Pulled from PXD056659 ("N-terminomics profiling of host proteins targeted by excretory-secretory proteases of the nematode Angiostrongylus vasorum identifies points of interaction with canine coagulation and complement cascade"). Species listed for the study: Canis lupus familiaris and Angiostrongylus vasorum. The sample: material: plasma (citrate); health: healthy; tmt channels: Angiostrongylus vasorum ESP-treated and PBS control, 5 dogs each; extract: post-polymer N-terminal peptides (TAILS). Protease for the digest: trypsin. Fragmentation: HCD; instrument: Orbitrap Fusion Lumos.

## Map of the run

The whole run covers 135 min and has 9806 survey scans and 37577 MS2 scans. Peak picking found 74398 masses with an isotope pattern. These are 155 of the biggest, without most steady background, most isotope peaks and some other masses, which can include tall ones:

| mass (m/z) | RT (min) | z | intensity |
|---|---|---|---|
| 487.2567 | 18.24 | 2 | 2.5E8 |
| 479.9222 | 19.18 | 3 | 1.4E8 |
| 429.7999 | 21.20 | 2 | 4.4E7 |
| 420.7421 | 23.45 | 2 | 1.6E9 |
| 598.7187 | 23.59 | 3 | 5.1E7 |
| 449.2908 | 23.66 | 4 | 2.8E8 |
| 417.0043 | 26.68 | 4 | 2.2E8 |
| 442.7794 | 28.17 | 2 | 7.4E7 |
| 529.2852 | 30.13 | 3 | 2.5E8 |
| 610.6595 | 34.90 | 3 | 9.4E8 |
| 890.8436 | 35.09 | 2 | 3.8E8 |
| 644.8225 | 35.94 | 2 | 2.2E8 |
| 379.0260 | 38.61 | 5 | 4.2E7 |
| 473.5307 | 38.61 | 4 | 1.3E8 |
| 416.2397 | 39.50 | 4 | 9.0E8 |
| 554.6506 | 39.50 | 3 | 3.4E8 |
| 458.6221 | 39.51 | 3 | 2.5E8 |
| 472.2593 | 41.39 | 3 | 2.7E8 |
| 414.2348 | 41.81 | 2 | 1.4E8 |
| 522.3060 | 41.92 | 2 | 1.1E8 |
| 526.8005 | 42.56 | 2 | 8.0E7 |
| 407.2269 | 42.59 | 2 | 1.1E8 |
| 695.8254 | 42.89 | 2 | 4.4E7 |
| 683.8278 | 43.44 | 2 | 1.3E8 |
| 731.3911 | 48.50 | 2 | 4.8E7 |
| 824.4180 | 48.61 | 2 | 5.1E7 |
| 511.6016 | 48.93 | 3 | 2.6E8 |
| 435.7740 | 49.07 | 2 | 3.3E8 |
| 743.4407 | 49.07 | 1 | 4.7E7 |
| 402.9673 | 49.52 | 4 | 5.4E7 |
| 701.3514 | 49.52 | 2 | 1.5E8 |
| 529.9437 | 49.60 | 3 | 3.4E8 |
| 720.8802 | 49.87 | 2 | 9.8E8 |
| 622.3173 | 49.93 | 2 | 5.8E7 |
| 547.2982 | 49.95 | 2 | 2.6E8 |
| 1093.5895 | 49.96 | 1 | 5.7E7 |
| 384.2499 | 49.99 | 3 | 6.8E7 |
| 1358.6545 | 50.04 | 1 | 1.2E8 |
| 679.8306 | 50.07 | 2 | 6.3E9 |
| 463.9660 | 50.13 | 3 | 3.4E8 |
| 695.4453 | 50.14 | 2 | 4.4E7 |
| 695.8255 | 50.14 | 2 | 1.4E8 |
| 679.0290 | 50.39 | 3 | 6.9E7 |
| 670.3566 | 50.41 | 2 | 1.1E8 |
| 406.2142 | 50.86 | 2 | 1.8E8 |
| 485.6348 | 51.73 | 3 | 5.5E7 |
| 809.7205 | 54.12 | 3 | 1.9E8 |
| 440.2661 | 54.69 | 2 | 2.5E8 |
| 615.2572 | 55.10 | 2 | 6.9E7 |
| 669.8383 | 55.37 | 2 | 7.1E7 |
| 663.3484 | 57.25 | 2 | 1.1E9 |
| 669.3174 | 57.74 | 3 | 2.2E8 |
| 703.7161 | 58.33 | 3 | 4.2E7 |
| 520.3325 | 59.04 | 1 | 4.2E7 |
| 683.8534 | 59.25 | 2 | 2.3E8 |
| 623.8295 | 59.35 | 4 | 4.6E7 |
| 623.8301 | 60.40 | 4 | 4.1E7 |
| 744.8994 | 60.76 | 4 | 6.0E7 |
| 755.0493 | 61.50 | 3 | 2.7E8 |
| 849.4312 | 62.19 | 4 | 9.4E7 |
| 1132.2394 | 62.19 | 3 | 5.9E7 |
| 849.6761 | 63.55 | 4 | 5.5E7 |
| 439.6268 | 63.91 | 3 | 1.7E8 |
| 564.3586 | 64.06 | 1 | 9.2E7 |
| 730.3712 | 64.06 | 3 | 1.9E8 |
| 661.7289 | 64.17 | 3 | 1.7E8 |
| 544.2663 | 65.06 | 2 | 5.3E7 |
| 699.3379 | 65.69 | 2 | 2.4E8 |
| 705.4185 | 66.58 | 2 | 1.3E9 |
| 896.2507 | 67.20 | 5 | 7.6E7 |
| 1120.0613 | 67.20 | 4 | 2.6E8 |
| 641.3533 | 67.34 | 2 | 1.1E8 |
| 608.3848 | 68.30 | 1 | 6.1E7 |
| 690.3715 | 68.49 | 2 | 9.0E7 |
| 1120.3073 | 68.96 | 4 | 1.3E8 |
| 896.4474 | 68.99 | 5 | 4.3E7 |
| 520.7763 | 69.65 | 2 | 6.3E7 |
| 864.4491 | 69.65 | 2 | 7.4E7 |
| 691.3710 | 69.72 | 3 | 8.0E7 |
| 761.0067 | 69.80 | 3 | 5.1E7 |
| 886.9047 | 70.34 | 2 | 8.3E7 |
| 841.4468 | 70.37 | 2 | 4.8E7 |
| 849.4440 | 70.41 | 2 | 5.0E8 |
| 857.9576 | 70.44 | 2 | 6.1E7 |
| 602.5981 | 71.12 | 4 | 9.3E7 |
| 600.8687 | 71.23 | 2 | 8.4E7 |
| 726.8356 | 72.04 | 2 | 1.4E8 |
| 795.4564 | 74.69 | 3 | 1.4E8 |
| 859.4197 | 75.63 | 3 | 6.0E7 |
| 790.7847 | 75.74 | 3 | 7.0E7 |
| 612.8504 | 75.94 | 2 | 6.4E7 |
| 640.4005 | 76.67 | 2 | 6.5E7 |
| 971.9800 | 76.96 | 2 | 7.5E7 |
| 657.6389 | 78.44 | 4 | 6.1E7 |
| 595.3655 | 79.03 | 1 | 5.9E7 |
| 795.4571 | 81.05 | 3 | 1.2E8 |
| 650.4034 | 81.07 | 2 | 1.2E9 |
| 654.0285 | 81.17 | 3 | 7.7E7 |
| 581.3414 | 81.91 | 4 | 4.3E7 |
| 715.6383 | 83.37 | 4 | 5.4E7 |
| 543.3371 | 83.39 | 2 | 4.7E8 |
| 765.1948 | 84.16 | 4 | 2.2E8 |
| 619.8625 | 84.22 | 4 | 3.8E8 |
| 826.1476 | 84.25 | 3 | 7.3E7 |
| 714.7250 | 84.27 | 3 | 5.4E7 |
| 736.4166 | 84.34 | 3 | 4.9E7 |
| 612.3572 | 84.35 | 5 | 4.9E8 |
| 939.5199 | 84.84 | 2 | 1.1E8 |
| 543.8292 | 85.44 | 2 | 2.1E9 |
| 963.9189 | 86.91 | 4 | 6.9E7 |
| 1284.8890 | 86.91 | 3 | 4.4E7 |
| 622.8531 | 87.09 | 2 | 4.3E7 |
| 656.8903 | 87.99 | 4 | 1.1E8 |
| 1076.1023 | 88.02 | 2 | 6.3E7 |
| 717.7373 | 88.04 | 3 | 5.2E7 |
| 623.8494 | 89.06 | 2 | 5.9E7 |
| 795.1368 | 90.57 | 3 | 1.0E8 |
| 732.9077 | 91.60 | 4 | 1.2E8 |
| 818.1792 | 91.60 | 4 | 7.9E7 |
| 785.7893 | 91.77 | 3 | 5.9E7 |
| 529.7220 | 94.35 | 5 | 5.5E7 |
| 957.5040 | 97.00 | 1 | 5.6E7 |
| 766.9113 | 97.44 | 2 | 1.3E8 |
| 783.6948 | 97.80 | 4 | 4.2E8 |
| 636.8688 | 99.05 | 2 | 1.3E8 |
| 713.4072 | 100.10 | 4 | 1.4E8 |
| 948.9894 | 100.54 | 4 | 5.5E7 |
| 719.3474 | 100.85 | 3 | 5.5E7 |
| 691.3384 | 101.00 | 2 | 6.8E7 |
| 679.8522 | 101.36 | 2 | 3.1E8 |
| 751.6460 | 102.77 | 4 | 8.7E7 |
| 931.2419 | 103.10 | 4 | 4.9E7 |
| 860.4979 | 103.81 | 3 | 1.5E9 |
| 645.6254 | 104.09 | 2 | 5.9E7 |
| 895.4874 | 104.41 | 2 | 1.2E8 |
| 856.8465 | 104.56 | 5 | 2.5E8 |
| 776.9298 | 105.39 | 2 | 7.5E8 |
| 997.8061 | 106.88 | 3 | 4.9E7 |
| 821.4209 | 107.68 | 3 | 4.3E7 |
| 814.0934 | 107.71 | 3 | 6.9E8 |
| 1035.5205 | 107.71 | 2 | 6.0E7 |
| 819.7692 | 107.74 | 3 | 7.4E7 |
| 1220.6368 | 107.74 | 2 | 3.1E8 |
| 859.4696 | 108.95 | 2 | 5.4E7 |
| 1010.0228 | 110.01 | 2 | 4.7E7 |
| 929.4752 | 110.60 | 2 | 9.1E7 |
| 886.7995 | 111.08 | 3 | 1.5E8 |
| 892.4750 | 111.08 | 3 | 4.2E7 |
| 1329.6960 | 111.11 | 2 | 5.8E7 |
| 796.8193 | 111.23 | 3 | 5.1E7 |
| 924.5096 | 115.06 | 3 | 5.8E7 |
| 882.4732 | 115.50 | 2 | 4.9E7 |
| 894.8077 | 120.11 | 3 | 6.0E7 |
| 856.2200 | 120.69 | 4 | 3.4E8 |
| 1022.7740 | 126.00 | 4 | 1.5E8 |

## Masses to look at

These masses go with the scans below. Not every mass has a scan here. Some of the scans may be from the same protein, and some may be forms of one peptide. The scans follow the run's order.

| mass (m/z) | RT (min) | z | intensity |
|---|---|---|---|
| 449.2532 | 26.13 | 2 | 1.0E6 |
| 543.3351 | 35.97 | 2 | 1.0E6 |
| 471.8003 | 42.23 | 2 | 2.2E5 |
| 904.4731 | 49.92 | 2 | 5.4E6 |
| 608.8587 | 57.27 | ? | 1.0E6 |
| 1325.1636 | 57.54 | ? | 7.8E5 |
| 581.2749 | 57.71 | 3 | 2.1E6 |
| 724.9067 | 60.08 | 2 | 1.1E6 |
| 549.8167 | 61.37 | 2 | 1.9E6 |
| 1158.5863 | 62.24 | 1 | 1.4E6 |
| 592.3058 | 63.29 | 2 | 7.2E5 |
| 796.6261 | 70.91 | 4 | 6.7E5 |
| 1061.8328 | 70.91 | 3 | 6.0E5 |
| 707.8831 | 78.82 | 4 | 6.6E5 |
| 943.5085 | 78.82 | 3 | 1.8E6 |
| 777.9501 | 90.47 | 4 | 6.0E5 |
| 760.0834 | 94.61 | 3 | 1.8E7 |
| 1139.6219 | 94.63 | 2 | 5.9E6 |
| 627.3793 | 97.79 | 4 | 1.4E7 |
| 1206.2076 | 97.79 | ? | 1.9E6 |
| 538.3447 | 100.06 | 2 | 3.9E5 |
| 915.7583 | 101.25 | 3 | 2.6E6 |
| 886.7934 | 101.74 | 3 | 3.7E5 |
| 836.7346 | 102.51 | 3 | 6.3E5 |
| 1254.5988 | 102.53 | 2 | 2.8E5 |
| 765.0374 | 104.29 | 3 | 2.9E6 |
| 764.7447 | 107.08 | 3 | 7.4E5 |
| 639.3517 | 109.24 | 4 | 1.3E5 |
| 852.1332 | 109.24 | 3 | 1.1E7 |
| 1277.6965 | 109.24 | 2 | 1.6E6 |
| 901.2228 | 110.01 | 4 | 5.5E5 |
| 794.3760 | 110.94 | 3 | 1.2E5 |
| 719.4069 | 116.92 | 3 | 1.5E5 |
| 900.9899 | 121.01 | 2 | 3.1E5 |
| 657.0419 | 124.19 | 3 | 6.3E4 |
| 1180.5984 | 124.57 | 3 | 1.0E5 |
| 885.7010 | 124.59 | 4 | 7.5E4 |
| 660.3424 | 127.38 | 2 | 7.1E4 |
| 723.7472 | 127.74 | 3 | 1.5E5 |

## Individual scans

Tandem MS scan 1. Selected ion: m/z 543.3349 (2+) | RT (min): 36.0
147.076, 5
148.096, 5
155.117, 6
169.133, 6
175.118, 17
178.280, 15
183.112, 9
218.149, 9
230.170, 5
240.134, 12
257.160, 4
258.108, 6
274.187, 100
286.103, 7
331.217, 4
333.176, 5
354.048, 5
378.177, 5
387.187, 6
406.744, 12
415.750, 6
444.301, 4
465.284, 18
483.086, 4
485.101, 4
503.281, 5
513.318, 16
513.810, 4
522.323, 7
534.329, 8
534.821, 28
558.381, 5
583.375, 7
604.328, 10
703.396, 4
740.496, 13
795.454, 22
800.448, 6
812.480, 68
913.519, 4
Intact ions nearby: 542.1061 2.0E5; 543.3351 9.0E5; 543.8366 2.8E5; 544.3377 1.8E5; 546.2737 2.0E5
Plausible peptides:
1. [TMT6plex]-TIRPDVR - probable
Peak annotations: y1 175.118; y2 274.187; b1 331.217; b2 444.301; b5 812.480; b5^2 406.744; y2-NH3 257.160; b3-NH3 583.375; b5-NH3 795.454; parent-H2O^2 534.329; parent-NH3^2 534.821; intact tag 230.170

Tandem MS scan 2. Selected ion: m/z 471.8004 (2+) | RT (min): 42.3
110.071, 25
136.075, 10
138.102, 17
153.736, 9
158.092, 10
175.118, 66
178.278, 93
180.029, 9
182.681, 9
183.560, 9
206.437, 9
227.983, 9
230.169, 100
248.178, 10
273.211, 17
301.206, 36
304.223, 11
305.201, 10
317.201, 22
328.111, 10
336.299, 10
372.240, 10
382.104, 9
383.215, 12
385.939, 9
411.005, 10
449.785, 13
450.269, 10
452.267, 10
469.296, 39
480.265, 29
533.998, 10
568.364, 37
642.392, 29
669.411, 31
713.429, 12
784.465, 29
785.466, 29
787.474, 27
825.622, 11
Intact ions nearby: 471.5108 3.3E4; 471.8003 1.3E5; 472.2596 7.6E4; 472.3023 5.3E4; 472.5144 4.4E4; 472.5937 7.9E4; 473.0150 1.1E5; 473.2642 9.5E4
Plausible peptides:
1. [TMT6plex]-APAVTVR - probable
Peak annotations: y1 175.118; y6 642.392; b1 301.206; b3 469.296; b4 568.364; b5 669.411; y1-NH3 158.092; a1 273.211; intact tag 230.169

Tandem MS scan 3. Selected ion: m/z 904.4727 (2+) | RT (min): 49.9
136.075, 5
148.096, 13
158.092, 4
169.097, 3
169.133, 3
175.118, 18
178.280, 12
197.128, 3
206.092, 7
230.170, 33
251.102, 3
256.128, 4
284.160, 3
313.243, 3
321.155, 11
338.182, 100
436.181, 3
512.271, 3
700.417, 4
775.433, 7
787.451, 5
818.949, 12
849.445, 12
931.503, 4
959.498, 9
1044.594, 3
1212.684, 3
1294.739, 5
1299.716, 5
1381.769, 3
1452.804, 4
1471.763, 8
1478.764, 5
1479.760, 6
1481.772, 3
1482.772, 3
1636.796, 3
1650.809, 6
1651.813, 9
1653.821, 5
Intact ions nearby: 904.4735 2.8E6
Plausible peptides:
1. GDSPASSK[TMT6plex]PVSIDYR - uncertain
Peak annotations: y1 175.118; y2 338.182; y7 849.445; b8 959.498; y1-NH3 158.092; y2-NH3 321.155; y3-NH3 436.181; a8 931.503; int PA 169.097; int PV-CO 169.133; int PV 197.128; int SPA 256.128; int PVS 284.160; int PVSID 512.271; int PASSK[TMT6plex] 700.417; immonium Y 136.075; intact tag 230.170

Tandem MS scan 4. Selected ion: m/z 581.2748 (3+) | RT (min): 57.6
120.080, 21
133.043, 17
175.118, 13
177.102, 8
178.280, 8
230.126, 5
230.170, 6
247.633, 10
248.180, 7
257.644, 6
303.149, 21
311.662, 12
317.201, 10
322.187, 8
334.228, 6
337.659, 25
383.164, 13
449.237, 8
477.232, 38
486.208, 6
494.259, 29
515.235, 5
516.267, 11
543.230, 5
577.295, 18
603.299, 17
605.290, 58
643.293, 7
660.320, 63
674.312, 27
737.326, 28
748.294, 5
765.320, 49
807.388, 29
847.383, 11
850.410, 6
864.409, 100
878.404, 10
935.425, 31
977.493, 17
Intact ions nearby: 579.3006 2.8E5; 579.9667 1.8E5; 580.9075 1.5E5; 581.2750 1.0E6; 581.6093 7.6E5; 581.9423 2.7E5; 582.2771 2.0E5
Plausible peptides:
1. [TMT6plex]-SC[Carbamidomethyl]QC[Carbamidomethyl]LGFGSGHFR - secure
Peak annotations: y1 175.118; y2 322.187; y3^2 230.126; y4 516.267; y5 603.299; y6 660.320; y7 807.388; y8 864.409; y9 977.493; b1 317.201; b2 477.232; b3 605.290; b4 765.320; b5 878.404; b6 935.425; y6-NH3 643.293; y8-NH3 847.383; b4-NH3 748.294; a2 449.237; a3 577.295; a4 737.326; a5 850.410; immonium F 120.080; immonium C(cam) 133.043; intact tag 230.170

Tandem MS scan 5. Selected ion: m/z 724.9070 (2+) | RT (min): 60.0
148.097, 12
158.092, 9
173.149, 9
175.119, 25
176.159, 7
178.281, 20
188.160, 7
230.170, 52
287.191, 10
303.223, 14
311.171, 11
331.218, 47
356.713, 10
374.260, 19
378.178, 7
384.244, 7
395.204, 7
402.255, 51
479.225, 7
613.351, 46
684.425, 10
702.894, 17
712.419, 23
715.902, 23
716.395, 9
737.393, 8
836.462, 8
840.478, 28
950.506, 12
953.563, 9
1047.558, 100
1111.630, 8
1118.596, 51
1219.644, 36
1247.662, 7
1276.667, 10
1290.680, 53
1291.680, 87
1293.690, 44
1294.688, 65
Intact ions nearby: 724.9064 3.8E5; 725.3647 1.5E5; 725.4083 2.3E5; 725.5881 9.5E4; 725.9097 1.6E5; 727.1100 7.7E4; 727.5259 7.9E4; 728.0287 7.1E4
Plausible peptides:
1. [TMT6plex]-TAPNVQLTGYR - secure
Peak annotations: y1 175.119; y3 395.204; y6 737.393; y7 836.462; y8 950.506; y9 1047.558; y10 1118.596; b1 331.218; b2 402.255; b4 613.351; b5 712.419; b6 840.478; b7 953.563; b9 1111.630; y1-NH3 158.092; y3-NH3 378.178; y4-NH3 479.225; b2-H2O 384.244; a1 303.223; a2 374.260; a5 684.425; parent-H2O^2 715.902; parent-NH3^2 716.395; int PNV 311.171; intact tag 230.170

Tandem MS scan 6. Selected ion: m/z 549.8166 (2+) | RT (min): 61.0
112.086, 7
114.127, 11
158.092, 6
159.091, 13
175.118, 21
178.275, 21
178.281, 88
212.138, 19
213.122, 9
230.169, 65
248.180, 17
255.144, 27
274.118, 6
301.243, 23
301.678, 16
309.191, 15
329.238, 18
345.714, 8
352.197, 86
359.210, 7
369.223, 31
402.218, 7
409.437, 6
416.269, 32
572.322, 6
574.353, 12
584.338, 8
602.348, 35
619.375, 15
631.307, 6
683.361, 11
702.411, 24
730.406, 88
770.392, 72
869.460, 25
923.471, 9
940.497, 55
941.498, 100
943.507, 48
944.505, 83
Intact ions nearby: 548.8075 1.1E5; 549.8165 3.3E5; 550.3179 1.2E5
Plausible peptides:
1. [TMT6plex]-VSWQPPR - secure
Peak annotations: y1 175.118; y3 369.223; y5 683.361; y6 770.392; b1 329.238; b2 416.269; b3 602.348; b4 730.406; y1-NH3 158.092; y2-NH3 255.144; y3-NH3 352.197; b3-H2O 584.338; a1 301.243; a3 574.353; a4 702.411; int SW 274.118; immonium R-NH3 112.086; immonium W 159.091; intact tag 230.169

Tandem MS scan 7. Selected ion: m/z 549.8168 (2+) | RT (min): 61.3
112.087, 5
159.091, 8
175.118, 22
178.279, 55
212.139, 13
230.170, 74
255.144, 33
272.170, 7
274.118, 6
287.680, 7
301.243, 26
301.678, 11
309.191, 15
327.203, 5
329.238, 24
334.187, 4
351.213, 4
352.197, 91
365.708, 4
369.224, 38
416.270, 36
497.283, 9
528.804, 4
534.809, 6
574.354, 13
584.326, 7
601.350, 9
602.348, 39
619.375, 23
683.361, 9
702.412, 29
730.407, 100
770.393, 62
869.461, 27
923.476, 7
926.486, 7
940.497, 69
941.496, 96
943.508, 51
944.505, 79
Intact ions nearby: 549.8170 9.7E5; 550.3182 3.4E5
Same precursor as scan 6 and at about the same time. The peaks in common include that scan's b1, b2, b3, b4, y1, y3, y5 and y6.
Plausible peptides:
1. [TMT6plex]-VSWQPPR - secure
Peak annotations: y1 175.118; y2 272.170; y3 369.224; y4 497.283; y5 683.361; y6 770.393; b1 329.238; b2 416.270; b3 602.348; b4 730.407; y2-NH3 255.144; y3-H2O 351.213; y3-NH3 352.197; a1 301.243; a3 574.354; a4 702.412; int SW 274.118; immonium R-NH3 112.087; immonium W 159.091; intact tag 230.170

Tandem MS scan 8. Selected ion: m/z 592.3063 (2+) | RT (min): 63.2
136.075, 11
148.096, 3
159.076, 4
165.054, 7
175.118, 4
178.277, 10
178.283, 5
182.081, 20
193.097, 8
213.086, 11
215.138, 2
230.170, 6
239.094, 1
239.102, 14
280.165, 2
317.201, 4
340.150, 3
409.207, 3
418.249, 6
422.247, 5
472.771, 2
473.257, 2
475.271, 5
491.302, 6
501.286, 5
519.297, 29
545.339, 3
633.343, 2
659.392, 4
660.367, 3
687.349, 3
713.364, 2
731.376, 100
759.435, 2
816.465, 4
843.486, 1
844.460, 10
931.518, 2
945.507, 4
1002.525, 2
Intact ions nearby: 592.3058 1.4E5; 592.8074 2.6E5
Plausible peptides:
1. [TMT6plex]-STTPDITGY - secure
Peak annotations: y1 182.081; y2 239.102; y3 340.150; b1 317.201; b2 418.249; b3 519.297; b5 731.376; b6 844.460; b7 945.507; b8 1002.525; b3-H2O 501.286; b5-H2O 713.364; a3 491.302; a6 816.465; int TG 159.076; int PD 213.086; int IT 215.138; immonium Y 136.075; intact tag 230.170

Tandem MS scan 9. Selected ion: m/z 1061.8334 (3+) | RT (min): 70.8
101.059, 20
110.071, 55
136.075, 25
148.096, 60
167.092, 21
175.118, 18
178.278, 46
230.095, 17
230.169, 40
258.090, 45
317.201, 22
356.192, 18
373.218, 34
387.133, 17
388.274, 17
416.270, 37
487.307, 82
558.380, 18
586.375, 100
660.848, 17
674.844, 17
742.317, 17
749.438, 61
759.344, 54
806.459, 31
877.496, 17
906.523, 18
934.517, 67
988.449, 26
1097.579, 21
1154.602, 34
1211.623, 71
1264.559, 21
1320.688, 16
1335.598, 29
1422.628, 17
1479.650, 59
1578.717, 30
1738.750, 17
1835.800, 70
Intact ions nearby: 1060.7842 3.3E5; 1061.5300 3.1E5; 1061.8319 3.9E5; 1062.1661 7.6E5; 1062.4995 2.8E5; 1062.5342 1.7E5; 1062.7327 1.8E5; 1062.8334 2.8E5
Plausible peptides:
1. [TMT6plex]-SVAVYGQYGGHPC[Carbamidomethyl]VGSAFETQPC[Carbamidomethyl]EPTR - secure
Peak annotations: y1 175.118; y3 373.218; y6 759.344; y8 988.449; y10 1264.559; y11 1335.598; y12 1422.628; y13 1479.650; y14 1578.717; y15 1738.750; y16 1835.800; b1 317.201; b2 416.270; b3 487.307; b4 586.375; b5 749.438; b6 806.459; b7 934.517; b8 1097.579; b9 1154.602; b10 1211.623; b11^2 674.844; y3-NH3 356.192; y6-NH3 742.317; a2 388.274; a4 558.380; a7 906.523; int PC[Carbamidomethyl]-CO 230.095; int PC[Carbamidomethyl] 258.090; int PC[Carbamidomethyl]E 387.133; immonium H 110.071; immonium Y 136.075; intact tag 230.169

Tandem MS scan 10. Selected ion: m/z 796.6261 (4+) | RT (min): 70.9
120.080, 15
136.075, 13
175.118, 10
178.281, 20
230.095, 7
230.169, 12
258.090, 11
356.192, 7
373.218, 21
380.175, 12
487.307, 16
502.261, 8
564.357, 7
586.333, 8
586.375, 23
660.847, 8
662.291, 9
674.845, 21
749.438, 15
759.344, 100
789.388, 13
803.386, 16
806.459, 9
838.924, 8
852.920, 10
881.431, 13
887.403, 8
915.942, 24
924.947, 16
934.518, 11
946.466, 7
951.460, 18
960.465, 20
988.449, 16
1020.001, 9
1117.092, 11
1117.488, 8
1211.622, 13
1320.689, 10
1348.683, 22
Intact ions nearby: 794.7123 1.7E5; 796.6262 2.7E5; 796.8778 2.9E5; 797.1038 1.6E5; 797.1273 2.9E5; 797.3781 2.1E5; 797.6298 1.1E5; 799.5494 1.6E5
The same neutral mass as scan 9, at another charge and at about the same time. The peaks in common include scan 9's b6, b7, b10, b11^2, y1, y3, y6 and y8.
Plausible peptides:
1. [TMT6plex]-SVAVYGQYGGHPC[Carbamidomethyl]VGSAFETQPC[Carbamidomethyl]EPTR - secure
Peak annotations: y1 175.118; y3 373.218; y4 502.261; y5 662.291; y6 759.344; y6^2 380.175; y7 887.403; y8 988.449; y9 1117.488; b3 487.307; b4 586.375; b5 749.438; b6 806.459; b7 934.518; b10 1211.622; b11 1348.683; b11^2 674.845; b13^2 803.386; b14^2 852.920; b15^2 881.431; b16^2 924.947; b17^2 960.465; y3-NH3 356.192; b16-H2O^2 915.942; b17-H2O^2 951.460; a11 1320.689; int PC[Carbamidomethyl]-CO 230.095; int PC[Carbamidomethyl] 258.090; immonium F 120.080; immonium Y 136.075; intact tag 230.169

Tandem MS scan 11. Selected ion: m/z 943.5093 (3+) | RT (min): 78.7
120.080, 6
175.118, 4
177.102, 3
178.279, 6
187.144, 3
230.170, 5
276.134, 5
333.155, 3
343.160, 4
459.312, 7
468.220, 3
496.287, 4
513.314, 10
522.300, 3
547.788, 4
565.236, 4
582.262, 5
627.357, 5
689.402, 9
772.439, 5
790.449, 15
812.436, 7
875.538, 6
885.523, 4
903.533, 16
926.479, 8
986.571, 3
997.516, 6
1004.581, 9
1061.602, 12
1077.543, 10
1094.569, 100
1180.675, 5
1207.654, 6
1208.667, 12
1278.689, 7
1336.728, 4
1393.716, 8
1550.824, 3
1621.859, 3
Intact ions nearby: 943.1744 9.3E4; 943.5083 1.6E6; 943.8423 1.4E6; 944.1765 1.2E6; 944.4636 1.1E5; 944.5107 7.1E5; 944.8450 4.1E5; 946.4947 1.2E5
Plausible peptides:
1. TK[TMT6plex]TETITGFQVDAIPANGQNPIQR - secure
Peak annotations: y1 175.118; y4 513.314; y5 627.357; y7 812.436; y8 926.479; y9 997.516; y10 1094.569; y10^2 547.788; y11 1207.654; y12 1278.689; y13 1393.716; b2 459.312; b4 689.402; b5 790.449; b6 903.533; b7 1004.581; b8 1061.602; b9 1208.667; b10 1336.728; b12 1550.824; b13 1621.859; y4-NH3 496.287; y10-NH3 1077.543; b5-H2O 772.439; b6-H2O 885.523; b7-H2O 986.571; b8-H2O^2 522.300; a6 875.538; a9 1180.675; int FQ 276.134; int GFQ 333.155; int QVD 343.160; int PANGQ 468.220; int PANGQN 582.262; immonium F 120.080; intact tag 230.170

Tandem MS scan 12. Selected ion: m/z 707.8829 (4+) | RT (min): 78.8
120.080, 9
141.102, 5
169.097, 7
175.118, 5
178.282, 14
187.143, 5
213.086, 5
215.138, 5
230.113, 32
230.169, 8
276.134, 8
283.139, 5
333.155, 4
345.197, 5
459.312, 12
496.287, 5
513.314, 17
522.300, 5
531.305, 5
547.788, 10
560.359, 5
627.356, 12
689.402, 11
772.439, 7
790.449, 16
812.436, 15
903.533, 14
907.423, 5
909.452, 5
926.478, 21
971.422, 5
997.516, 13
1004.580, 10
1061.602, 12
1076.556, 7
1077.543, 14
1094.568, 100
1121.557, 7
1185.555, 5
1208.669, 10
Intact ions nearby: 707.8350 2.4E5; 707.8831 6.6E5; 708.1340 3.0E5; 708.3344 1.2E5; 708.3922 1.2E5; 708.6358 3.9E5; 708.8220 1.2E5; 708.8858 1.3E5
The same neutral mass as scan 11, in a different charge state and at about the same time. The peaks in common include that scan's y1, y4, y5, y7, y8, y9, y10 and y10^2.
Plausible peptides:
1. TK[TMT6plex]TETITGFQVDAIPANGQNPIQR - probable
Peak annotations: y1 175.118; y4 513.314; y5 627.356; y7 812.436; y8 926.478; y9 997.516; y10 1094.568; y10^2 547.788; b2 459.312; b3 560.359; b4 689.402; b5 790.449; b6 903.533; b7 1004.580; b8 1061.602; b8^2 531.305; b9 1208.669; y4-NH3 496.287; y8-NH3 909.452; y10-NH3 1077.543; b5-H2O 772.439; b8-H2O^2 522.300; int PA-CO 141.102; int PA 169.097; int TI-CO 187.143; int TI 215.138; int FQ 276.134; int PAN 283.139; int GFQ 333.155; immonium F 120.080; intact tag 230.169

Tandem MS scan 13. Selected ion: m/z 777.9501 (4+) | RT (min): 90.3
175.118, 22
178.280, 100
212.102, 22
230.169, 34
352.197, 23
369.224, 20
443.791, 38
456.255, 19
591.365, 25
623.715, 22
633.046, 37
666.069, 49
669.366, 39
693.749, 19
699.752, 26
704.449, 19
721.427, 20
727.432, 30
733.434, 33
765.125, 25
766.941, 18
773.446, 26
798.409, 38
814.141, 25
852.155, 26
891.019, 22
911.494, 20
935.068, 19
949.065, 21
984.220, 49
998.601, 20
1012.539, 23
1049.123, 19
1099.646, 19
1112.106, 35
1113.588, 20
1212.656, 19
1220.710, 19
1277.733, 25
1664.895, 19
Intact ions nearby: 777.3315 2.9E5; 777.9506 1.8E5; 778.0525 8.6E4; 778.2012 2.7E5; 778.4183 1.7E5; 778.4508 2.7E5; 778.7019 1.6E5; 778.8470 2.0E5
Plausible peptides:
1. [TMT6plex]-ALK[TMT6plex]DTLTSRPAQGVVTTLENVSPPR - secure
Peak annotations: y1 175.118; y3 369.224; y4 456.255; y6 669.366; y7 798.409; y8 911.494; y9 1012.539; y10 1113.588; y11 1212.656; y16 1664.895; y21^2 1112.106; b4^2 443.791; b14^2 949.065; b14^3 633.046; b15^2 998.601; b15^3 666.069; b16^2 1049.123; b16^3 699.752; b17^2 1099.646; b17^3 733.434; b19^2 1220.710; b19^3 814.141; b20^2 1277.733; b20^3 852.155; y3-NH3 352.197; b13-NH3^2 891.019; parent-H2O^4 773.446; intact tag 230.169

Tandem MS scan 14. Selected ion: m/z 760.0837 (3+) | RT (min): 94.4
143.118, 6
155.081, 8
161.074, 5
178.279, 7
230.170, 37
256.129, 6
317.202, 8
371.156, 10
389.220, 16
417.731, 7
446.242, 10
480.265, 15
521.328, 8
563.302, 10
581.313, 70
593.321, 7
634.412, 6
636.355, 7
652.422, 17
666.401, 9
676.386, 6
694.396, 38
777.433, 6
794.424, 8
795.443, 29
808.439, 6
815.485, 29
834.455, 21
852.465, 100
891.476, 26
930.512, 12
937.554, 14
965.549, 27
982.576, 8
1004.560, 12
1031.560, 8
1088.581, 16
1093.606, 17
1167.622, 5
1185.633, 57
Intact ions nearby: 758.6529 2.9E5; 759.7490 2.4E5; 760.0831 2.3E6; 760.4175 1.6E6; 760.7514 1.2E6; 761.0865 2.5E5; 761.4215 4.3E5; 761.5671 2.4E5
Plausible peptides:
1. [TMT6plex]-SYTITGLQPGTDYK[TMT6plex]IY - secure
Peak annotations: y3 652.422; y4 815.485; y5 930.512; y6 1031.560; y7 1088.581; y8 1185.633; y8^2 593.321; b1 317.202; b2 480.265; b3 581.313; b4 694.396; b5 795.443; b6 852.465; b7 965.549; b8 1093.606; y3-H2O 634.412; y8-H2O 1167.622; y14-NH3^2 891.476; b3-H2O 563.302; b4-H2O 676.386; b5-H2O 777.433; b6-H2O 834.455; a4 666.401; a7 937.554; int PG 155.081; int PGT 256.129; int PGTD 371.156; int YK[TMT6plex] 521.328; int DYK[TMT6plex] 636.355; intact tag 230.170

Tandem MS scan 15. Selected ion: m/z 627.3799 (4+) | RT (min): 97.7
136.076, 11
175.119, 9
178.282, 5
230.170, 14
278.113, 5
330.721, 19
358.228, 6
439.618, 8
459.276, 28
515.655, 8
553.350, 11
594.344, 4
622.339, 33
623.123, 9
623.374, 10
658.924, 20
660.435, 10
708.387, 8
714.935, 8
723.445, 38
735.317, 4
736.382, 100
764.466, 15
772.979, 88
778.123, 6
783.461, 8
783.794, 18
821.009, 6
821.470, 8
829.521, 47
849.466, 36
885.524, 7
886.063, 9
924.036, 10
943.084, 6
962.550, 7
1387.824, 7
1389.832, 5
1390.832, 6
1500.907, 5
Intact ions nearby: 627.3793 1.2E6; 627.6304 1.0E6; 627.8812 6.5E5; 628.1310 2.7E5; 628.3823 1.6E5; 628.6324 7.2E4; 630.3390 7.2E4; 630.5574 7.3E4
Plausible peptides:
1. [TMT6plex]-GATYNIIVEALK[TMT6plex]DQK[TMT6plex]R - secure
Peak annotations: y1 175.119; y3 660.435; y3^2 330.721; y7^2 658.924; y7^3 439.618; y8^2 723.445; y9^2 772.979; y9^3 515.655; y10^2 829.521; y10^3 553.350; y11^2 886.063; y12^2 943.084; b2 358.228; b3 459.276; b4 622.339; b5 736.382; b6 849.466; b7 962.550; b13^2 924.036; y8-NH3^2 714.935; y9-NH3^2 764.466; y10-NH3^2 821.009; a4 594.344; a5 708.387; a6 821.470; parent-NH3^4 623.123; int YN 278.113; immonium Y 136.076; intact tag 230.170; parent-NH3^4+i 623.374

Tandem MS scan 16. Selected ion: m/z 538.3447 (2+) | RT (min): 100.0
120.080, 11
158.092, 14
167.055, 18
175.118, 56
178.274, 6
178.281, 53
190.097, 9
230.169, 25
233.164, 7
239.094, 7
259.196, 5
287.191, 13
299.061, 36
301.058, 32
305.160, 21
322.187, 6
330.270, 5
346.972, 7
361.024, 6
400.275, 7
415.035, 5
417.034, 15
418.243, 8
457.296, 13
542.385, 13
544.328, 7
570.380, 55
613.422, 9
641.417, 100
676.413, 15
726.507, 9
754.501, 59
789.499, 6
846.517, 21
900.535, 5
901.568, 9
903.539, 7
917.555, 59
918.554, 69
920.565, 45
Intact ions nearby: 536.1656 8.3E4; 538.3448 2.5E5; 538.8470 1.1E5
Plausible peptides:
1. [TMT6plex]-GLGLALFR - secure
Peak annotations: y1 175.118; y2 322.187; y6 676.413; y7 789.499; b1 287.191; b2 400.275; b3 457.296; b4 570.380; b5 641.417; b6 754.501; b7 901.568; y1-NH3 158.092; y2-NH3 305.160; y3-NH3 418.243; a1 259.196; a4 542.385; a5 613.422; a6 726.507; immonium F 120.080; intact tag 230.169

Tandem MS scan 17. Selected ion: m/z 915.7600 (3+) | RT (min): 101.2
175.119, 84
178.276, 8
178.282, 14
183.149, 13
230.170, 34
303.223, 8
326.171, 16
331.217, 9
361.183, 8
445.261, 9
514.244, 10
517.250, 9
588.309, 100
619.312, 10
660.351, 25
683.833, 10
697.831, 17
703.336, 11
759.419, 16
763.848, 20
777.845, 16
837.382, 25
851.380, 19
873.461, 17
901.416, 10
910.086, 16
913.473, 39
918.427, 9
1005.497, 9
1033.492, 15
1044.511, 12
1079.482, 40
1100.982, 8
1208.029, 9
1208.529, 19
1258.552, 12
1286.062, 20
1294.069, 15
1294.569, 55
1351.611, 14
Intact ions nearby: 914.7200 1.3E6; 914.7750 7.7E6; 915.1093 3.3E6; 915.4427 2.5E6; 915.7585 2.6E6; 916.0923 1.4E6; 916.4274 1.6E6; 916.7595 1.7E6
Plausible peptides:
1. [TMT6plex]-TNTNVNC[Carbamidomethyl]PIEC[Carbamidomethyl]FMPLDVQADR, carrying a sodium ion in place of a proton (+21.982 Da) at an undetermined site - probable
Peak annotations: y1 175.119; y3 361.183; y5 588.309; y6 703.336; y8 913.473; y9 1044.511; y11 1351.611; y20^2 1208.029; b1 331.217; b2 445.261; b4 660.351; b5 759.419; b6 873.461; b7 1033.492; y9-NH3^2 514.244; a1 303.223; a7 1005.497; parent-NH3^3 910.086; int PLD 326.171; intact tag 230.170; y20^2+i 1208.529

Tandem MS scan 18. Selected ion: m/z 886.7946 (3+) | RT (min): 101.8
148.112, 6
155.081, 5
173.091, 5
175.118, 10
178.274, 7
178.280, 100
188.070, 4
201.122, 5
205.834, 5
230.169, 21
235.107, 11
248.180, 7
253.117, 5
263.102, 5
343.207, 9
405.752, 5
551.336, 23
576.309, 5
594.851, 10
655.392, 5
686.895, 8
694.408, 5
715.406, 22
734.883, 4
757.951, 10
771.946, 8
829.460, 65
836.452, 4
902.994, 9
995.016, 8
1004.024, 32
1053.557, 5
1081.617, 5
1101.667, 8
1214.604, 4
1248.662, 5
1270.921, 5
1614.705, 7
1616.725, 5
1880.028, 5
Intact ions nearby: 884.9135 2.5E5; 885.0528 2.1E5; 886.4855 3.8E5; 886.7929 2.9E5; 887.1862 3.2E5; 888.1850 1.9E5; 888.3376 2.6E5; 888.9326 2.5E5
Plausible peptides:
1. [TMT6plex]-QK[TMT6plex]TGLDSPSGIDFSDITANSF - probable
Peak annotations: y2 253.117; b6 1101.667; b6^2 551.336; b7^2 594.851; b9^2 686.895; b10^2 715.406; b11^2 771.946; b12^2 829.460; b13^2 902.994; b15^2 1004.024; y2-H2O 235.107; b15-H2O^2 995.016; int TA-H2O 155.081; int TA 173.091; int DF 263.102; intact tag 230.169

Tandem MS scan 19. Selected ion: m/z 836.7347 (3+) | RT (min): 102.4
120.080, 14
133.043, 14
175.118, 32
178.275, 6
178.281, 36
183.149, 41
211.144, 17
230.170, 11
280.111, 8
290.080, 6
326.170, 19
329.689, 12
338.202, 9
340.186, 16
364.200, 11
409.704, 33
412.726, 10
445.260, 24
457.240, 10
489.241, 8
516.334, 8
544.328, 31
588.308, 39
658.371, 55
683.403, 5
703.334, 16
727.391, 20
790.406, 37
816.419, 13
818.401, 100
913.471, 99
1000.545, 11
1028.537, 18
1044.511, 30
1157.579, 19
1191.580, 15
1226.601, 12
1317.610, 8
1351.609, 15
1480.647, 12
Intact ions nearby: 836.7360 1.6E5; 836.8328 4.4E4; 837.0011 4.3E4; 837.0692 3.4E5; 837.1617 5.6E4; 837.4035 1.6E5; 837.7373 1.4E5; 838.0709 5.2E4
Against scan 17, the neutral mass is about 237.08 Da lighter. Shared peaks include scan 17's b2, y1, y5, y6, y8, y9 and y11.
Plausible peptides:
1. [TMT6plex]-TNVNC[Carbamidomethyl]PIEC[Carbamidomethyl]FMPLDVQADR - secure
Peak annotations: y1 175.118; y4 489.241; y5 588.308; y6 703.334; y7 816.419; y8 913.471; y8^2 457.240; y9 1044.511; y10 1191.580; y11 1351.609; y12 1480.647; b2 445.260; b3 544.328; b4 658.371; b5 818.401; b7 1028.537; b8 1157.579; b9 1317.610; a3 516.334; a5 790.406; a7 1000.545; int PI-CO 183.149; int PI 211.144; int EC[Carbamidomethyl] 290.080; int PLD 326.170; int PIE 340.186; immonium F 120.080; immonium C(cam) 133.043; intact tag 230.170

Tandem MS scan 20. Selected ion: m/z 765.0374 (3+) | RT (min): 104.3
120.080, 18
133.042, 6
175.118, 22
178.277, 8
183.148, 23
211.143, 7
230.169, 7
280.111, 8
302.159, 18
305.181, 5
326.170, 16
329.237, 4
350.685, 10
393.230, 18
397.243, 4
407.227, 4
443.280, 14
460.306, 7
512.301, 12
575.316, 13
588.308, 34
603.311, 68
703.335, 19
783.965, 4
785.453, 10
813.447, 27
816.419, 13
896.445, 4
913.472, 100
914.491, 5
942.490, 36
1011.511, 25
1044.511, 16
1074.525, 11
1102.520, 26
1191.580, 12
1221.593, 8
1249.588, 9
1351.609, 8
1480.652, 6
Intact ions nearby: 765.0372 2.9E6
Relative to scan 19, this peptide measures about 215.09 Da lighter. The peaks in common include scan 19's y5, y6, y7, y8, y9, y10, y11 and y12. Shifted by that mass: scan 19's b3 to 329.237 (b1 here), b4 to 443.280 (b2 here), b5 to 603.311 (b3 here), b7 to 813.447 (b5 here), b8 to 942.490 (b6 here).
Plausible peptides:
1. [TMT6plex]-VNC[Carbamidomethyl]PIEC[Carbamidomethyl]FMPLDVQADR - secure
Peak annotations: y1 175.118; y5 588.308; y6 703.335; y7 816.419; y8 913.472; y9 1044.511; y10 1191.580; y11 1351.609; y12 1480.652; b1 329.237; b2 443.280; b3 603.311; b5 813.447; b6 942.490; b7 1102.520; b8 1249.588; y8-NH3 896.445; a3 575.316; a5 785.453; a6 914.491; a7 1074.525; a8 1221.593; int PI-CO 183.148; int PI 211.143; int PLD 326.170; immonium F 120.080; immonium C(cam) 133.042; intact tag 230.169

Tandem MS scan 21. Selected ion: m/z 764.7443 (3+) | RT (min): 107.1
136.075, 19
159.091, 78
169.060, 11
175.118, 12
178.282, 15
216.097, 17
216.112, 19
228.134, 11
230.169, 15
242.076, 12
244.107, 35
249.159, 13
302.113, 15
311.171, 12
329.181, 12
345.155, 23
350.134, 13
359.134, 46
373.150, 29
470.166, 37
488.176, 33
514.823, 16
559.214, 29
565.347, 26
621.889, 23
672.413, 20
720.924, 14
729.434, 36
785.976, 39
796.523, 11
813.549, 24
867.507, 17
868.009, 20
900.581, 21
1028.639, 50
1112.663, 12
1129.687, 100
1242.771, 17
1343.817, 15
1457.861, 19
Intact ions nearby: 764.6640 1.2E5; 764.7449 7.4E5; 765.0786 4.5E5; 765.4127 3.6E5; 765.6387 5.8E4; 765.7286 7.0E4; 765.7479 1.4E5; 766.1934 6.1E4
Plausible peptides:
1. [Acetyl]-SGWDAYINTITGASPAIK[TMT6plex]R - secure
Peak annotations: y1 175.118; y5 813.549; y6 900.581; y8 1028.639; y8^2 514.823; y9 1129.687; y9^2 565.347; y10 1242.771; y10^2 621.889; y11 1343.817; y11^2 672.413; y12 1457.861; y12^2 729.434; y13^2 785.976; y14^2 867.507; b3 373.150; b4 488.176; b5 559.214; y5-NH3 796.523; y9-NH3 1112.663; y12-NH3^2 720.924; b2-H2O 169.060; b4-H2O 470.166; a3 345.155; int NT 216.097; int GW-CO 216.112; int IN 228.134; int GW 244.107; int WD 302.113; int INT-H2O 311.171; int INT 329.181; int DAY 350.134; int GWD 359.134; immonium Y 136.075; immonium W 159.091; intact tag 230.169; y14^2+i 868.009

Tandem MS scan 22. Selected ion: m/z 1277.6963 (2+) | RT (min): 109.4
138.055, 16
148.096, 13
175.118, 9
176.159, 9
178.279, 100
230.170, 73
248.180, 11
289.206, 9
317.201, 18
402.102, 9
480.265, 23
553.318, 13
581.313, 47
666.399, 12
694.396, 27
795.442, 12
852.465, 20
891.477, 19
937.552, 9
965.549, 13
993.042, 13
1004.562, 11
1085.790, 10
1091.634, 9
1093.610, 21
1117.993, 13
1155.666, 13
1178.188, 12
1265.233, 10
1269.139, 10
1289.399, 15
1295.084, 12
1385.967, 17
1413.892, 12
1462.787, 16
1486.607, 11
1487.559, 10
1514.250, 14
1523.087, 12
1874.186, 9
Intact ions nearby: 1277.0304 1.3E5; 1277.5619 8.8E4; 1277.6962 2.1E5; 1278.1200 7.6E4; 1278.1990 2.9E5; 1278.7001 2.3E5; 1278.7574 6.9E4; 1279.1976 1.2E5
Against scan 14, the neutral mass is about 276.15 Da heavier. Recurring here: scan 14's b1, b2, b3, b4, b5, b6, b7 and b8. Moved by the same mass: that scan's y4 to 1091.634 (y6 here).
Plausible peptides:
1. [TMT6plex]-SYTITGLQPGTDYK[TMT6plex]IYLY - secure
Peak annotations: y6 1091.634; b1 317.201; b2 480.265; b3 581.313; b4 694.396; b5 795.442; b6 852.465; b7 965.549; b8 1093.610; a1 289.206; a3 553.318; a4 666.399; a7 937.552; int PGTDYK[TMT6plex] 891.477; intact tag 230.170

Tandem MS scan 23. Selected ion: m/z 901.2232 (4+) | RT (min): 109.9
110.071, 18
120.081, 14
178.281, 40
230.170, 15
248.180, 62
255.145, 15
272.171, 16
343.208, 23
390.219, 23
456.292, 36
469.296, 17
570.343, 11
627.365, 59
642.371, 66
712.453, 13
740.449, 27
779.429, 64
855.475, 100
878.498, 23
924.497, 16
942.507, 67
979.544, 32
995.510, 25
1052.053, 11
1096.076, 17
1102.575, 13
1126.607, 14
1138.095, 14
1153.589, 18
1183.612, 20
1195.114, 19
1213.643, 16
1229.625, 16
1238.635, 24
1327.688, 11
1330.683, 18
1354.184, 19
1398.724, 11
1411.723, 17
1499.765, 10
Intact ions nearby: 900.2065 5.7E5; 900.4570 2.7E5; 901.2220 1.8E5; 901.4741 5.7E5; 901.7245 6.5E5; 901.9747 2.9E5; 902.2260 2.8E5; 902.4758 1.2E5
Plausible peptides:
1. [TMT6plex]-Q[Ammonia-loss]K[TMT6plex]TGLDSPSGIDFSDITANSFTVHWIAPR - outside chance
Peak annotations: y2 272.171; y3 343.208; y4 456.292; y5 642.371; y6 779.429; y6^2 390.219; y7 878.498; y8 979.544; y9 1126.607; y10 1213.643; y11 1327.688; y12 1398.724; y13 1499.765; b15^2 995.510; b16^2 1052.053; b17^2 1102.575; b18^2 1138.095; b19^2 1195.114; b20^2 1238.635; y2-NH3 255.145; b20-H2O^2 1229.625; b22-NH3^2 1354.184; immonium H 110.071; immonium F 120.081; intact tag 230.170

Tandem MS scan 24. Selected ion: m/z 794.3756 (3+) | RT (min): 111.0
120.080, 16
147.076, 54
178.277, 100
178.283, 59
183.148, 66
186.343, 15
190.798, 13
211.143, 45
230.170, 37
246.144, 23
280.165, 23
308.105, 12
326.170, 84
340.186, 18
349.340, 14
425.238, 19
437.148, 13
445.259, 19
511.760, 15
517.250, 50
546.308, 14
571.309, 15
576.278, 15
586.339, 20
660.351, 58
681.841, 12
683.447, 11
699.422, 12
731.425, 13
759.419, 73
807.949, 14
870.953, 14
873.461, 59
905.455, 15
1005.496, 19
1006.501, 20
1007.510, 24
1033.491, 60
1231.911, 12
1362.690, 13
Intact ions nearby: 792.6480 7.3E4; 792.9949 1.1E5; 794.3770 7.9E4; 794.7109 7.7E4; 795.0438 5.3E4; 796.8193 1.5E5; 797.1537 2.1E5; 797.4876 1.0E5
Relative to scan 17, the neutral mass is about 364.15 Da lighter. The peaks in common include that scan's b2, b4, b5, b6 and b7.
Plausible peptides:
1. [TMT6plex]-TNTNVNC[Carbamidomethyl]PIEC[Carbamidomethyl]FMPLDVQ - secure
Peak annotations: y1 147.076; y2 246.144; y5 571.309; b2 445.259; b3 546.308; b4 660.351; b5 759.419; b6 873.461; b7 1033.491; a5 731.425; a7 1005.496; int PLD 326.170; int PIE 340.186; int PLDV 425.238; int EC[Carbamidomethyl]F 437.148; immonium F 120.080; intact tag 230.170; a7+i 1006.501; a7+2i 1007.510

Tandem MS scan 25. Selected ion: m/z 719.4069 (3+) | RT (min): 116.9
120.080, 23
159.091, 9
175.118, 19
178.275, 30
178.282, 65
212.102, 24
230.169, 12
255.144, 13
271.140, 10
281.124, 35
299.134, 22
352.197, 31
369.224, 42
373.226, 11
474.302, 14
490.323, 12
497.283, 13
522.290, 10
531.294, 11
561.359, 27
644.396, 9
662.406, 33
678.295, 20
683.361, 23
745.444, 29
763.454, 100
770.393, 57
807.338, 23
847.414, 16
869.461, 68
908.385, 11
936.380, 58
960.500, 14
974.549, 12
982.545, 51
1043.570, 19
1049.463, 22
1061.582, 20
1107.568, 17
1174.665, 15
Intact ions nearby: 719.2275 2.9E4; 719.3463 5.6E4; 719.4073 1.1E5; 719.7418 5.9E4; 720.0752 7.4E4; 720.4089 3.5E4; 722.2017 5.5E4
Compared with scan 7, this peptide measures about 1057.58 Da heavier. Shared peaks include scan 7's y1, y3, y4, y5 and y6.
Plausible peptides:
1. [TMT6plex]-FLATTPNSLLVSWQPPR - secure
Peak annotations: y1 175.118; y3 369.224; y4 497.283; y5 683.361; y6 770.393; y7 869.461; y8 982.545; b2 490.323; b3 561.359; b4 662.406; b5 763.454; b7 974.549; b8 1061.582; b9 1174.665; y2-NH3 255.144; y3-NH3 352.197; b4-H2O 644.396; b5-H2O 745.444; b8-H2O 1043.570; int PN 212.102; int PNS-H2O 281.124; int PNS 299.134; immonium F 120.080; immonium W 159.091; intact tag 230.169

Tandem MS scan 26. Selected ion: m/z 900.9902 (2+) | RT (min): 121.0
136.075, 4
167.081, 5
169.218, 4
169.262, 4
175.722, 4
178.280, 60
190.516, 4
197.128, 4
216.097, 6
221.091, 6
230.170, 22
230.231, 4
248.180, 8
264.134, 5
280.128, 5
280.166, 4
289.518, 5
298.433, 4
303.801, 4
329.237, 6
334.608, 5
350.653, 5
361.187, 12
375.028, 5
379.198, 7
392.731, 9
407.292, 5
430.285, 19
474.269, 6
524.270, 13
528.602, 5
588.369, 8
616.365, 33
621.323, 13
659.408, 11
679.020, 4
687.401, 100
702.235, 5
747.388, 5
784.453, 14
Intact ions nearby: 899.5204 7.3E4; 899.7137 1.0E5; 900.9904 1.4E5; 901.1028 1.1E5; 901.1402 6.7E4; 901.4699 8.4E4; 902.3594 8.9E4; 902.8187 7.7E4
Plausible peptides:
1. [TMT6plex]-VTWAPPPSIELTNF - favoured
Peak annotations: y2 280.128; b1 329.237; b2 430.285; b3 616.365; b4 687.401; b5 784.453; a3 588.369; a4 659.408; int TN 216.097; int PPPS 379.198; int PPSIE 524.270; int PPPSIE 621.323; intact tag 230.170

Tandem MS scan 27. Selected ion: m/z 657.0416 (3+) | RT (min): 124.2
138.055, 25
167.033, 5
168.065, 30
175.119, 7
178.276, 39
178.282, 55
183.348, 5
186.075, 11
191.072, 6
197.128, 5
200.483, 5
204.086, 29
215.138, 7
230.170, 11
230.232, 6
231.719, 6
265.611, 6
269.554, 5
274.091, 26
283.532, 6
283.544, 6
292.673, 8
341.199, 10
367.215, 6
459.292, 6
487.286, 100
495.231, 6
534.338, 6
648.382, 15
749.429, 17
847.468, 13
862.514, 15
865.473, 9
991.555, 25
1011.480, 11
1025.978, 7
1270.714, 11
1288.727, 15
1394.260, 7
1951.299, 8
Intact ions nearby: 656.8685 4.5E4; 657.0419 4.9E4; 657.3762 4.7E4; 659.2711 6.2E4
Plausible peptides:
1. [TMT6plex]-WAPPPSIELTNFLVR - secure
Peak annotations: y1 175.119; y4 534.338; y5 648.382; y6 749.429; y7 862.514; y8 991.555; y11 1288.727; b2 487.286; b6 865.473; y11-H2O 1270.714; b6-H2O 847.468; a2 459.292; int LT-H2O 197.128; int LT 215.138; intact tag 230.170

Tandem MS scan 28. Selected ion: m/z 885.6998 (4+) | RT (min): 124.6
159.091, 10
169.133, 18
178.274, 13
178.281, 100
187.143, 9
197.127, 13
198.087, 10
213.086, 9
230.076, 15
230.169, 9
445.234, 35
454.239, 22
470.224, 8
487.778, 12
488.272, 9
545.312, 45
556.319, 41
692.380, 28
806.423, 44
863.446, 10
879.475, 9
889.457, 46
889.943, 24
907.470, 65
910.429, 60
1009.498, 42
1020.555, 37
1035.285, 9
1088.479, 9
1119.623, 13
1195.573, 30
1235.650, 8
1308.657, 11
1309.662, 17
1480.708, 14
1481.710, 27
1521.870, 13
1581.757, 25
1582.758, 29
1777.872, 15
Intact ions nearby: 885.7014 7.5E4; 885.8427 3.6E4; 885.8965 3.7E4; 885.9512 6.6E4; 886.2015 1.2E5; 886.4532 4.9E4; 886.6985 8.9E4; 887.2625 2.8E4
Plausible peptides:
1. [TMT6plex]-SLDFNTLVDNISVDPVTGDLWVGC[Carbamidomethyl]HPNGIR - probable
Peak annotations: y5 556.319; y8 910.429; y9 1009.498; y10 1195.573; y11 1308.657; y13 1480.708; y14 1581.757; y16 1777.872; b3 545.312; b4 692.380; b5 806.423; b6 907.470; b7 1020.555; b8 1119.623; a6 879.475; int PV-CO 169.133; int PV 197.127; int DP 213.086; int DN 230.076; int PVTGD 470.224; immonium W 159.091; intact tag 230.169; y11+i 1309.662; y14+i 1582.758

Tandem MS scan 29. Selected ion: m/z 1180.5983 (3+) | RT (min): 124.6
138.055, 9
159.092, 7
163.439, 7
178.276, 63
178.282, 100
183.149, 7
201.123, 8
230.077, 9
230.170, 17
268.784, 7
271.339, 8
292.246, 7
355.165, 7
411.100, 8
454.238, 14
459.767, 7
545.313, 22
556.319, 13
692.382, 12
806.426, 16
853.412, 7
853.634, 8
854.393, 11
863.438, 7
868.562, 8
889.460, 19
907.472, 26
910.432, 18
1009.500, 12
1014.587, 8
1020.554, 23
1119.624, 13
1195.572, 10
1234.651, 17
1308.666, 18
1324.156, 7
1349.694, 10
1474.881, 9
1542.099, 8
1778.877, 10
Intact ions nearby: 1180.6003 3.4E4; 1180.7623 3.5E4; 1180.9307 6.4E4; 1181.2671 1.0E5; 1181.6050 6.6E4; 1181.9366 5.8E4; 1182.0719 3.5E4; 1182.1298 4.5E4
The same neutral mass as scan 28, at another charge and at about the same time. The peaks in common include scan 28's b6, b7, b8, y5, y8, y9, y10 and y11.
Plausible peptides:
1. [TMT6plex]-SLDFNTLVDNISVDPVTGDLWVGC[Carbamidomethyl]HPNGIR - probable
Peak annotations: y5 556.319; y7 853.412; y8 910.432; y9 1009.500; y10 1195.572; y11 1308.666; b3 545.313; b4 692.382; b5 806.426; b6 907.472; b7 1020.554; b8 1119.624; b9 1234.651; immonium W 159.092; intact tag 230.170

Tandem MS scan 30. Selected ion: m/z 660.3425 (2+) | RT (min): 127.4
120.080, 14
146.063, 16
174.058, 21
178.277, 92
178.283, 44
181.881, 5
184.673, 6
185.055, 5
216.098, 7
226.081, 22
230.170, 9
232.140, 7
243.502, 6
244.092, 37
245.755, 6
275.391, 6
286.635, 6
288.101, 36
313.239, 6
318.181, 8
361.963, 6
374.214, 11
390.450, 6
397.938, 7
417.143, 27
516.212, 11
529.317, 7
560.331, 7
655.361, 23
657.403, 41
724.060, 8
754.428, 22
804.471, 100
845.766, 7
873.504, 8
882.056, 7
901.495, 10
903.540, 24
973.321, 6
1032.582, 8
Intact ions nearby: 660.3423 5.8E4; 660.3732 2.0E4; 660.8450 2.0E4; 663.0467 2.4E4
Plausible peptides:
1. [Acetyl]-MNEVFGLIAAGR - secure
Peak annotations: y2 232.140; y4 374.214; y7 657.403; y8 804.471; y9 903.540; y10 1032.582; b1 174.058; b2 288.101; b3 417.143; b4 516.212; a1 146.063; int NE-CO 216.098; int NE-H2O 226.081; int NE 244.092; int FGL 318.181; immonium F 120.080

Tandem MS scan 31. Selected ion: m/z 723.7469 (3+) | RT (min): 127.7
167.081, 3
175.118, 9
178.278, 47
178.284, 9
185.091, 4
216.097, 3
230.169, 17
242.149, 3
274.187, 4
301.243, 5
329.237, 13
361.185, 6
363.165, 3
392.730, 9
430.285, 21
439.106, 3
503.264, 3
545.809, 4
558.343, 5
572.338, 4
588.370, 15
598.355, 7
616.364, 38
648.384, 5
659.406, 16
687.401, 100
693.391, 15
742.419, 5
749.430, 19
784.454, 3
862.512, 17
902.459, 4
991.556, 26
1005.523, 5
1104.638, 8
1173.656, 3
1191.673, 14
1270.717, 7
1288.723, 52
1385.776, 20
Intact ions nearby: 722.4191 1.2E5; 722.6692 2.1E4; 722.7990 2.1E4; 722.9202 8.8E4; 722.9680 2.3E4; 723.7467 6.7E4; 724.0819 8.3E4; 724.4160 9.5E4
Relative to scan 27, the neutral mass is about 200.12 Da heavier. Recurring here: that scan's y1, y5, y6, y7, y8 and y11. Shifted by that mass: scan 27's b2 to 687.401 (b4 here).
Plausible peptides:
1. [TMT6plex]-VTWAPPPSIELTNFLVR - secure
Peak annotations: y1 175.118; y2 274.187; y5 648.384; y6 749.430; y7 862.512; y8 991.556; y9 1104.638; y10 1191.673; y11 1288.723; y12 1385.776; y12^2 693.391; b1 329.237; b2 430.285; b3 616.364; b4 687.401; b5 784.454; y10-H2O 1173.656; y11-H2O 1270.717; b3-H2O 598.355; a1 301.243; a3 588.370; a4 659.406; int PS-H2O 167.081; int PS 185.091; int TN 216.097; int TNF 363.165; intact tag 230.169

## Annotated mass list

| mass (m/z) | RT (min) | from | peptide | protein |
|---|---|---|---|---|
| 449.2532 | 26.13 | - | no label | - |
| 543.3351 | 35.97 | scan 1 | [TMT6plex]-TIRPDVR | FN1 |
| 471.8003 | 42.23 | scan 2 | [TMT6plex]-APAVTVR | FN1 |
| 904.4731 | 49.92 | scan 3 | GDSPASSK[TMT6plex]PVSIDYR (uncertain) | FN1, if the peptide is right |
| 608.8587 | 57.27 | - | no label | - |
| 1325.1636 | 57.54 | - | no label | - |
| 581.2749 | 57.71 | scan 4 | [TMT6plex]-SC[Carbamidomethyl]QC[Carbamidomethyl]LGFGSGHFR | FN1 |
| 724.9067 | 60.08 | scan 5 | [TMT6plex]-TAPNVQLTGYR | FN1 |
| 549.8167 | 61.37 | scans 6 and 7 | [TMT6plex]-VSWQPPR | FN1 |
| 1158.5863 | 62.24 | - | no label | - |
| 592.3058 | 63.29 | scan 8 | [TMT6plex]-STTPDITGY | FN1 |
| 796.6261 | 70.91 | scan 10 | [TMT6plex]-SVAVYGQYGGHPC[Carbamidomethyl]VGSAFETQPC[Carbamidomethyl]EPTR | Complement component C7 (A0A8P0T2K7) |
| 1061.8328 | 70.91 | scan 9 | [TMT6plex]-SVAVYGQYGGHPC[Carbamidomethyl]VGSAFETQPC[Carbamidomethyl]EPTR | Complement component C7 (A0A8P0T2K7) |
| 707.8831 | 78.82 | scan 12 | TK[TMT6plex]TETITGFQVDAIPANGQNPIQR | FN1 |
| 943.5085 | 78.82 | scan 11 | TK[TMT6plex]TETITGFQVDAIPANGQNPIQR | FN1 |
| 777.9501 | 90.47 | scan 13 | [TMT6plex]-ALK[TMT6plex]DTLTSRPAQGVVTTLENVSPPR | FN1 |
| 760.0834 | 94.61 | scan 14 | [TMT6plex]-SYTITGLQPGTDYK[TMT6plex]IY | FN1 |
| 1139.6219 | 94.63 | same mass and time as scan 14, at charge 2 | [TMT6plex]-SYTITGLQPGTDYK[TMT6plex]IY | FN1 |
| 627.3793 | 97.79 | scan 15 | [TMT6plex]-GATYNIIVEALK[TMT6plex]DQK[TMT6plex]R | FN1 |
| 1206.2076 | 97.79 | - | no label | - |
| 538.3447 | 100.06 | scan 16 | [TMT6plex]-GLGLALFR | PON1 |
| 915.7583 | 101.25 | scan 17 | [TMT6plex]-TNTNVNC[Carbamidomethyl]PIEC[Carbamidomethyl]FMPLDVQADR with a sodium ion in place of a proton (+21.982 Da) (unlocalised) | FN1 |
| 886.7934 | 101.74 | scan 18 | [TMT6plex]-QK[TMT6plex]TGLDSPSGIDFSDITANSF | FN1 |
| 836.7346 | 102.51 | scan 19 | [TMT6plex]-TNVNC[Carbamidomethyl]PIEC[Carbamidomethyl]FMPLDVQADR | FN1 |
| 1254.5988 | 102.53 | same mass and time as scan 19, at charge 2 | [TMT6plex]-TNVNC[Carbamidomethyl]PIEC[Carbamidomethyl]FMPLDVQADR | FN1 |
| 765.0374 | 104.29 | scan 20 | [TMT6plex]-VNC[Carbamidomethyl]PIEC[Carbamidomethyl]FMPLDVQADR | FN1 |
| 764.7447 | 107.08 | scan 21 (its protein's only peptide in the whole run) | [Acetyl]-SGWDAYINTITGASPAIK[TMT6plex]R | Profilin (A0A0K0DBT5) (rests on one peptide) |
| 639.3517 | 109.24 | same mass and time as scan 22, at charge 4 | [TMT6plex]-SYTITGLQPGTDYK[TMT6plex]IYLY | FN1 |
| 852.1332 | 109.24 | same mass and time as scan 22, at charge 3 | [TMT6plex]-SYTITGLQPGTDYK[TMT6plex]IYLY | FN1 |
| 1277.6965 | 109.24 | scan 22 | [TMT6plex]-SYTITGLQPGTDYK[TMT6plex]IYLY | FN1 |
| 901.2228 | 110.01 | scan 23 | [TMT6plex]-Q[Ammonia-loss]K[TMT6plex]TGLDSPSGIDFSDITANSFTVHWIAPR (only a guess) | FN1, if the peptide is right |
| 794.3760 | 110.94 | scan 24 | [TMT6plex]-TNTNVNC[Carbamidomethyl]PIEC[Carbamidomethyl]FMPLDVQ | FN1 |
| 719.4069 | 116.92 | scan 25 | [TMT6plex]-FLATTPNSLLVSWQPPR | FN1 |
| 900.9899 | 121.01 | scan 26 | [TMT6plex]-VTWAPPPSIELTNF (uncertain) | FN1, if the peptide is right |
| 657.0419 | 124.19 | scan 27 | [TMT6plex]-WAPPPSIELTNFLVR | FN1 |
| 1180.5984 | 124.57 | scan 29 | [TMT6plex]-SLDFNTLVDNISVDPVTGDLWVGC[Carbamidomethyl]HPNGIR | PON1 |
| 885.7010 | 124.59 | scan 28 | [TMT6plex]-SLDFNTLVDNISVDPVTGDLWVGC[Carbamidomethyl]HPNGIR | PON1 |
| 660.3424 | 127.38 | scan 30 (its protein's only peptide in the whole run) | [Acetyl]-MNEVFGLIAAGR | DUF775 domain-containing protein (A0A0K0CUH9) (rests on one peptide) |
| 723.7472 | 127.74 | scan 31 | [TMT6plex]-VTWAPPPSIELTNFLVR | FN1 |

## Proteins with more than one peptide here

- Scans 1, 2, 4, 5, 6, 7, 8, 11, 12, 13, 14, 15, 17, 18, 19, 20, 22, 24, 25, 27 and 31: 19 peptides of Fibronectin (FN1, Q28275, Canis lupus). These scans cover residues 1162-1170, 1340-1356, 1409-1429, 1514-1520, 1692-1702, 1743-1767, 1785-1833, 1865-1881, 1999-2014, 2055-2067 and 2183-2203 of its 2208 residues. Scans 3, 23 and 26 may belong here too.
- Scans 16, 28 and 29: 2 peptides of Paraoxonase (PON1, A0A8C0NUH5, Canis lupus). These scans cover residues 11-18 and 261-290 of its 355 residues.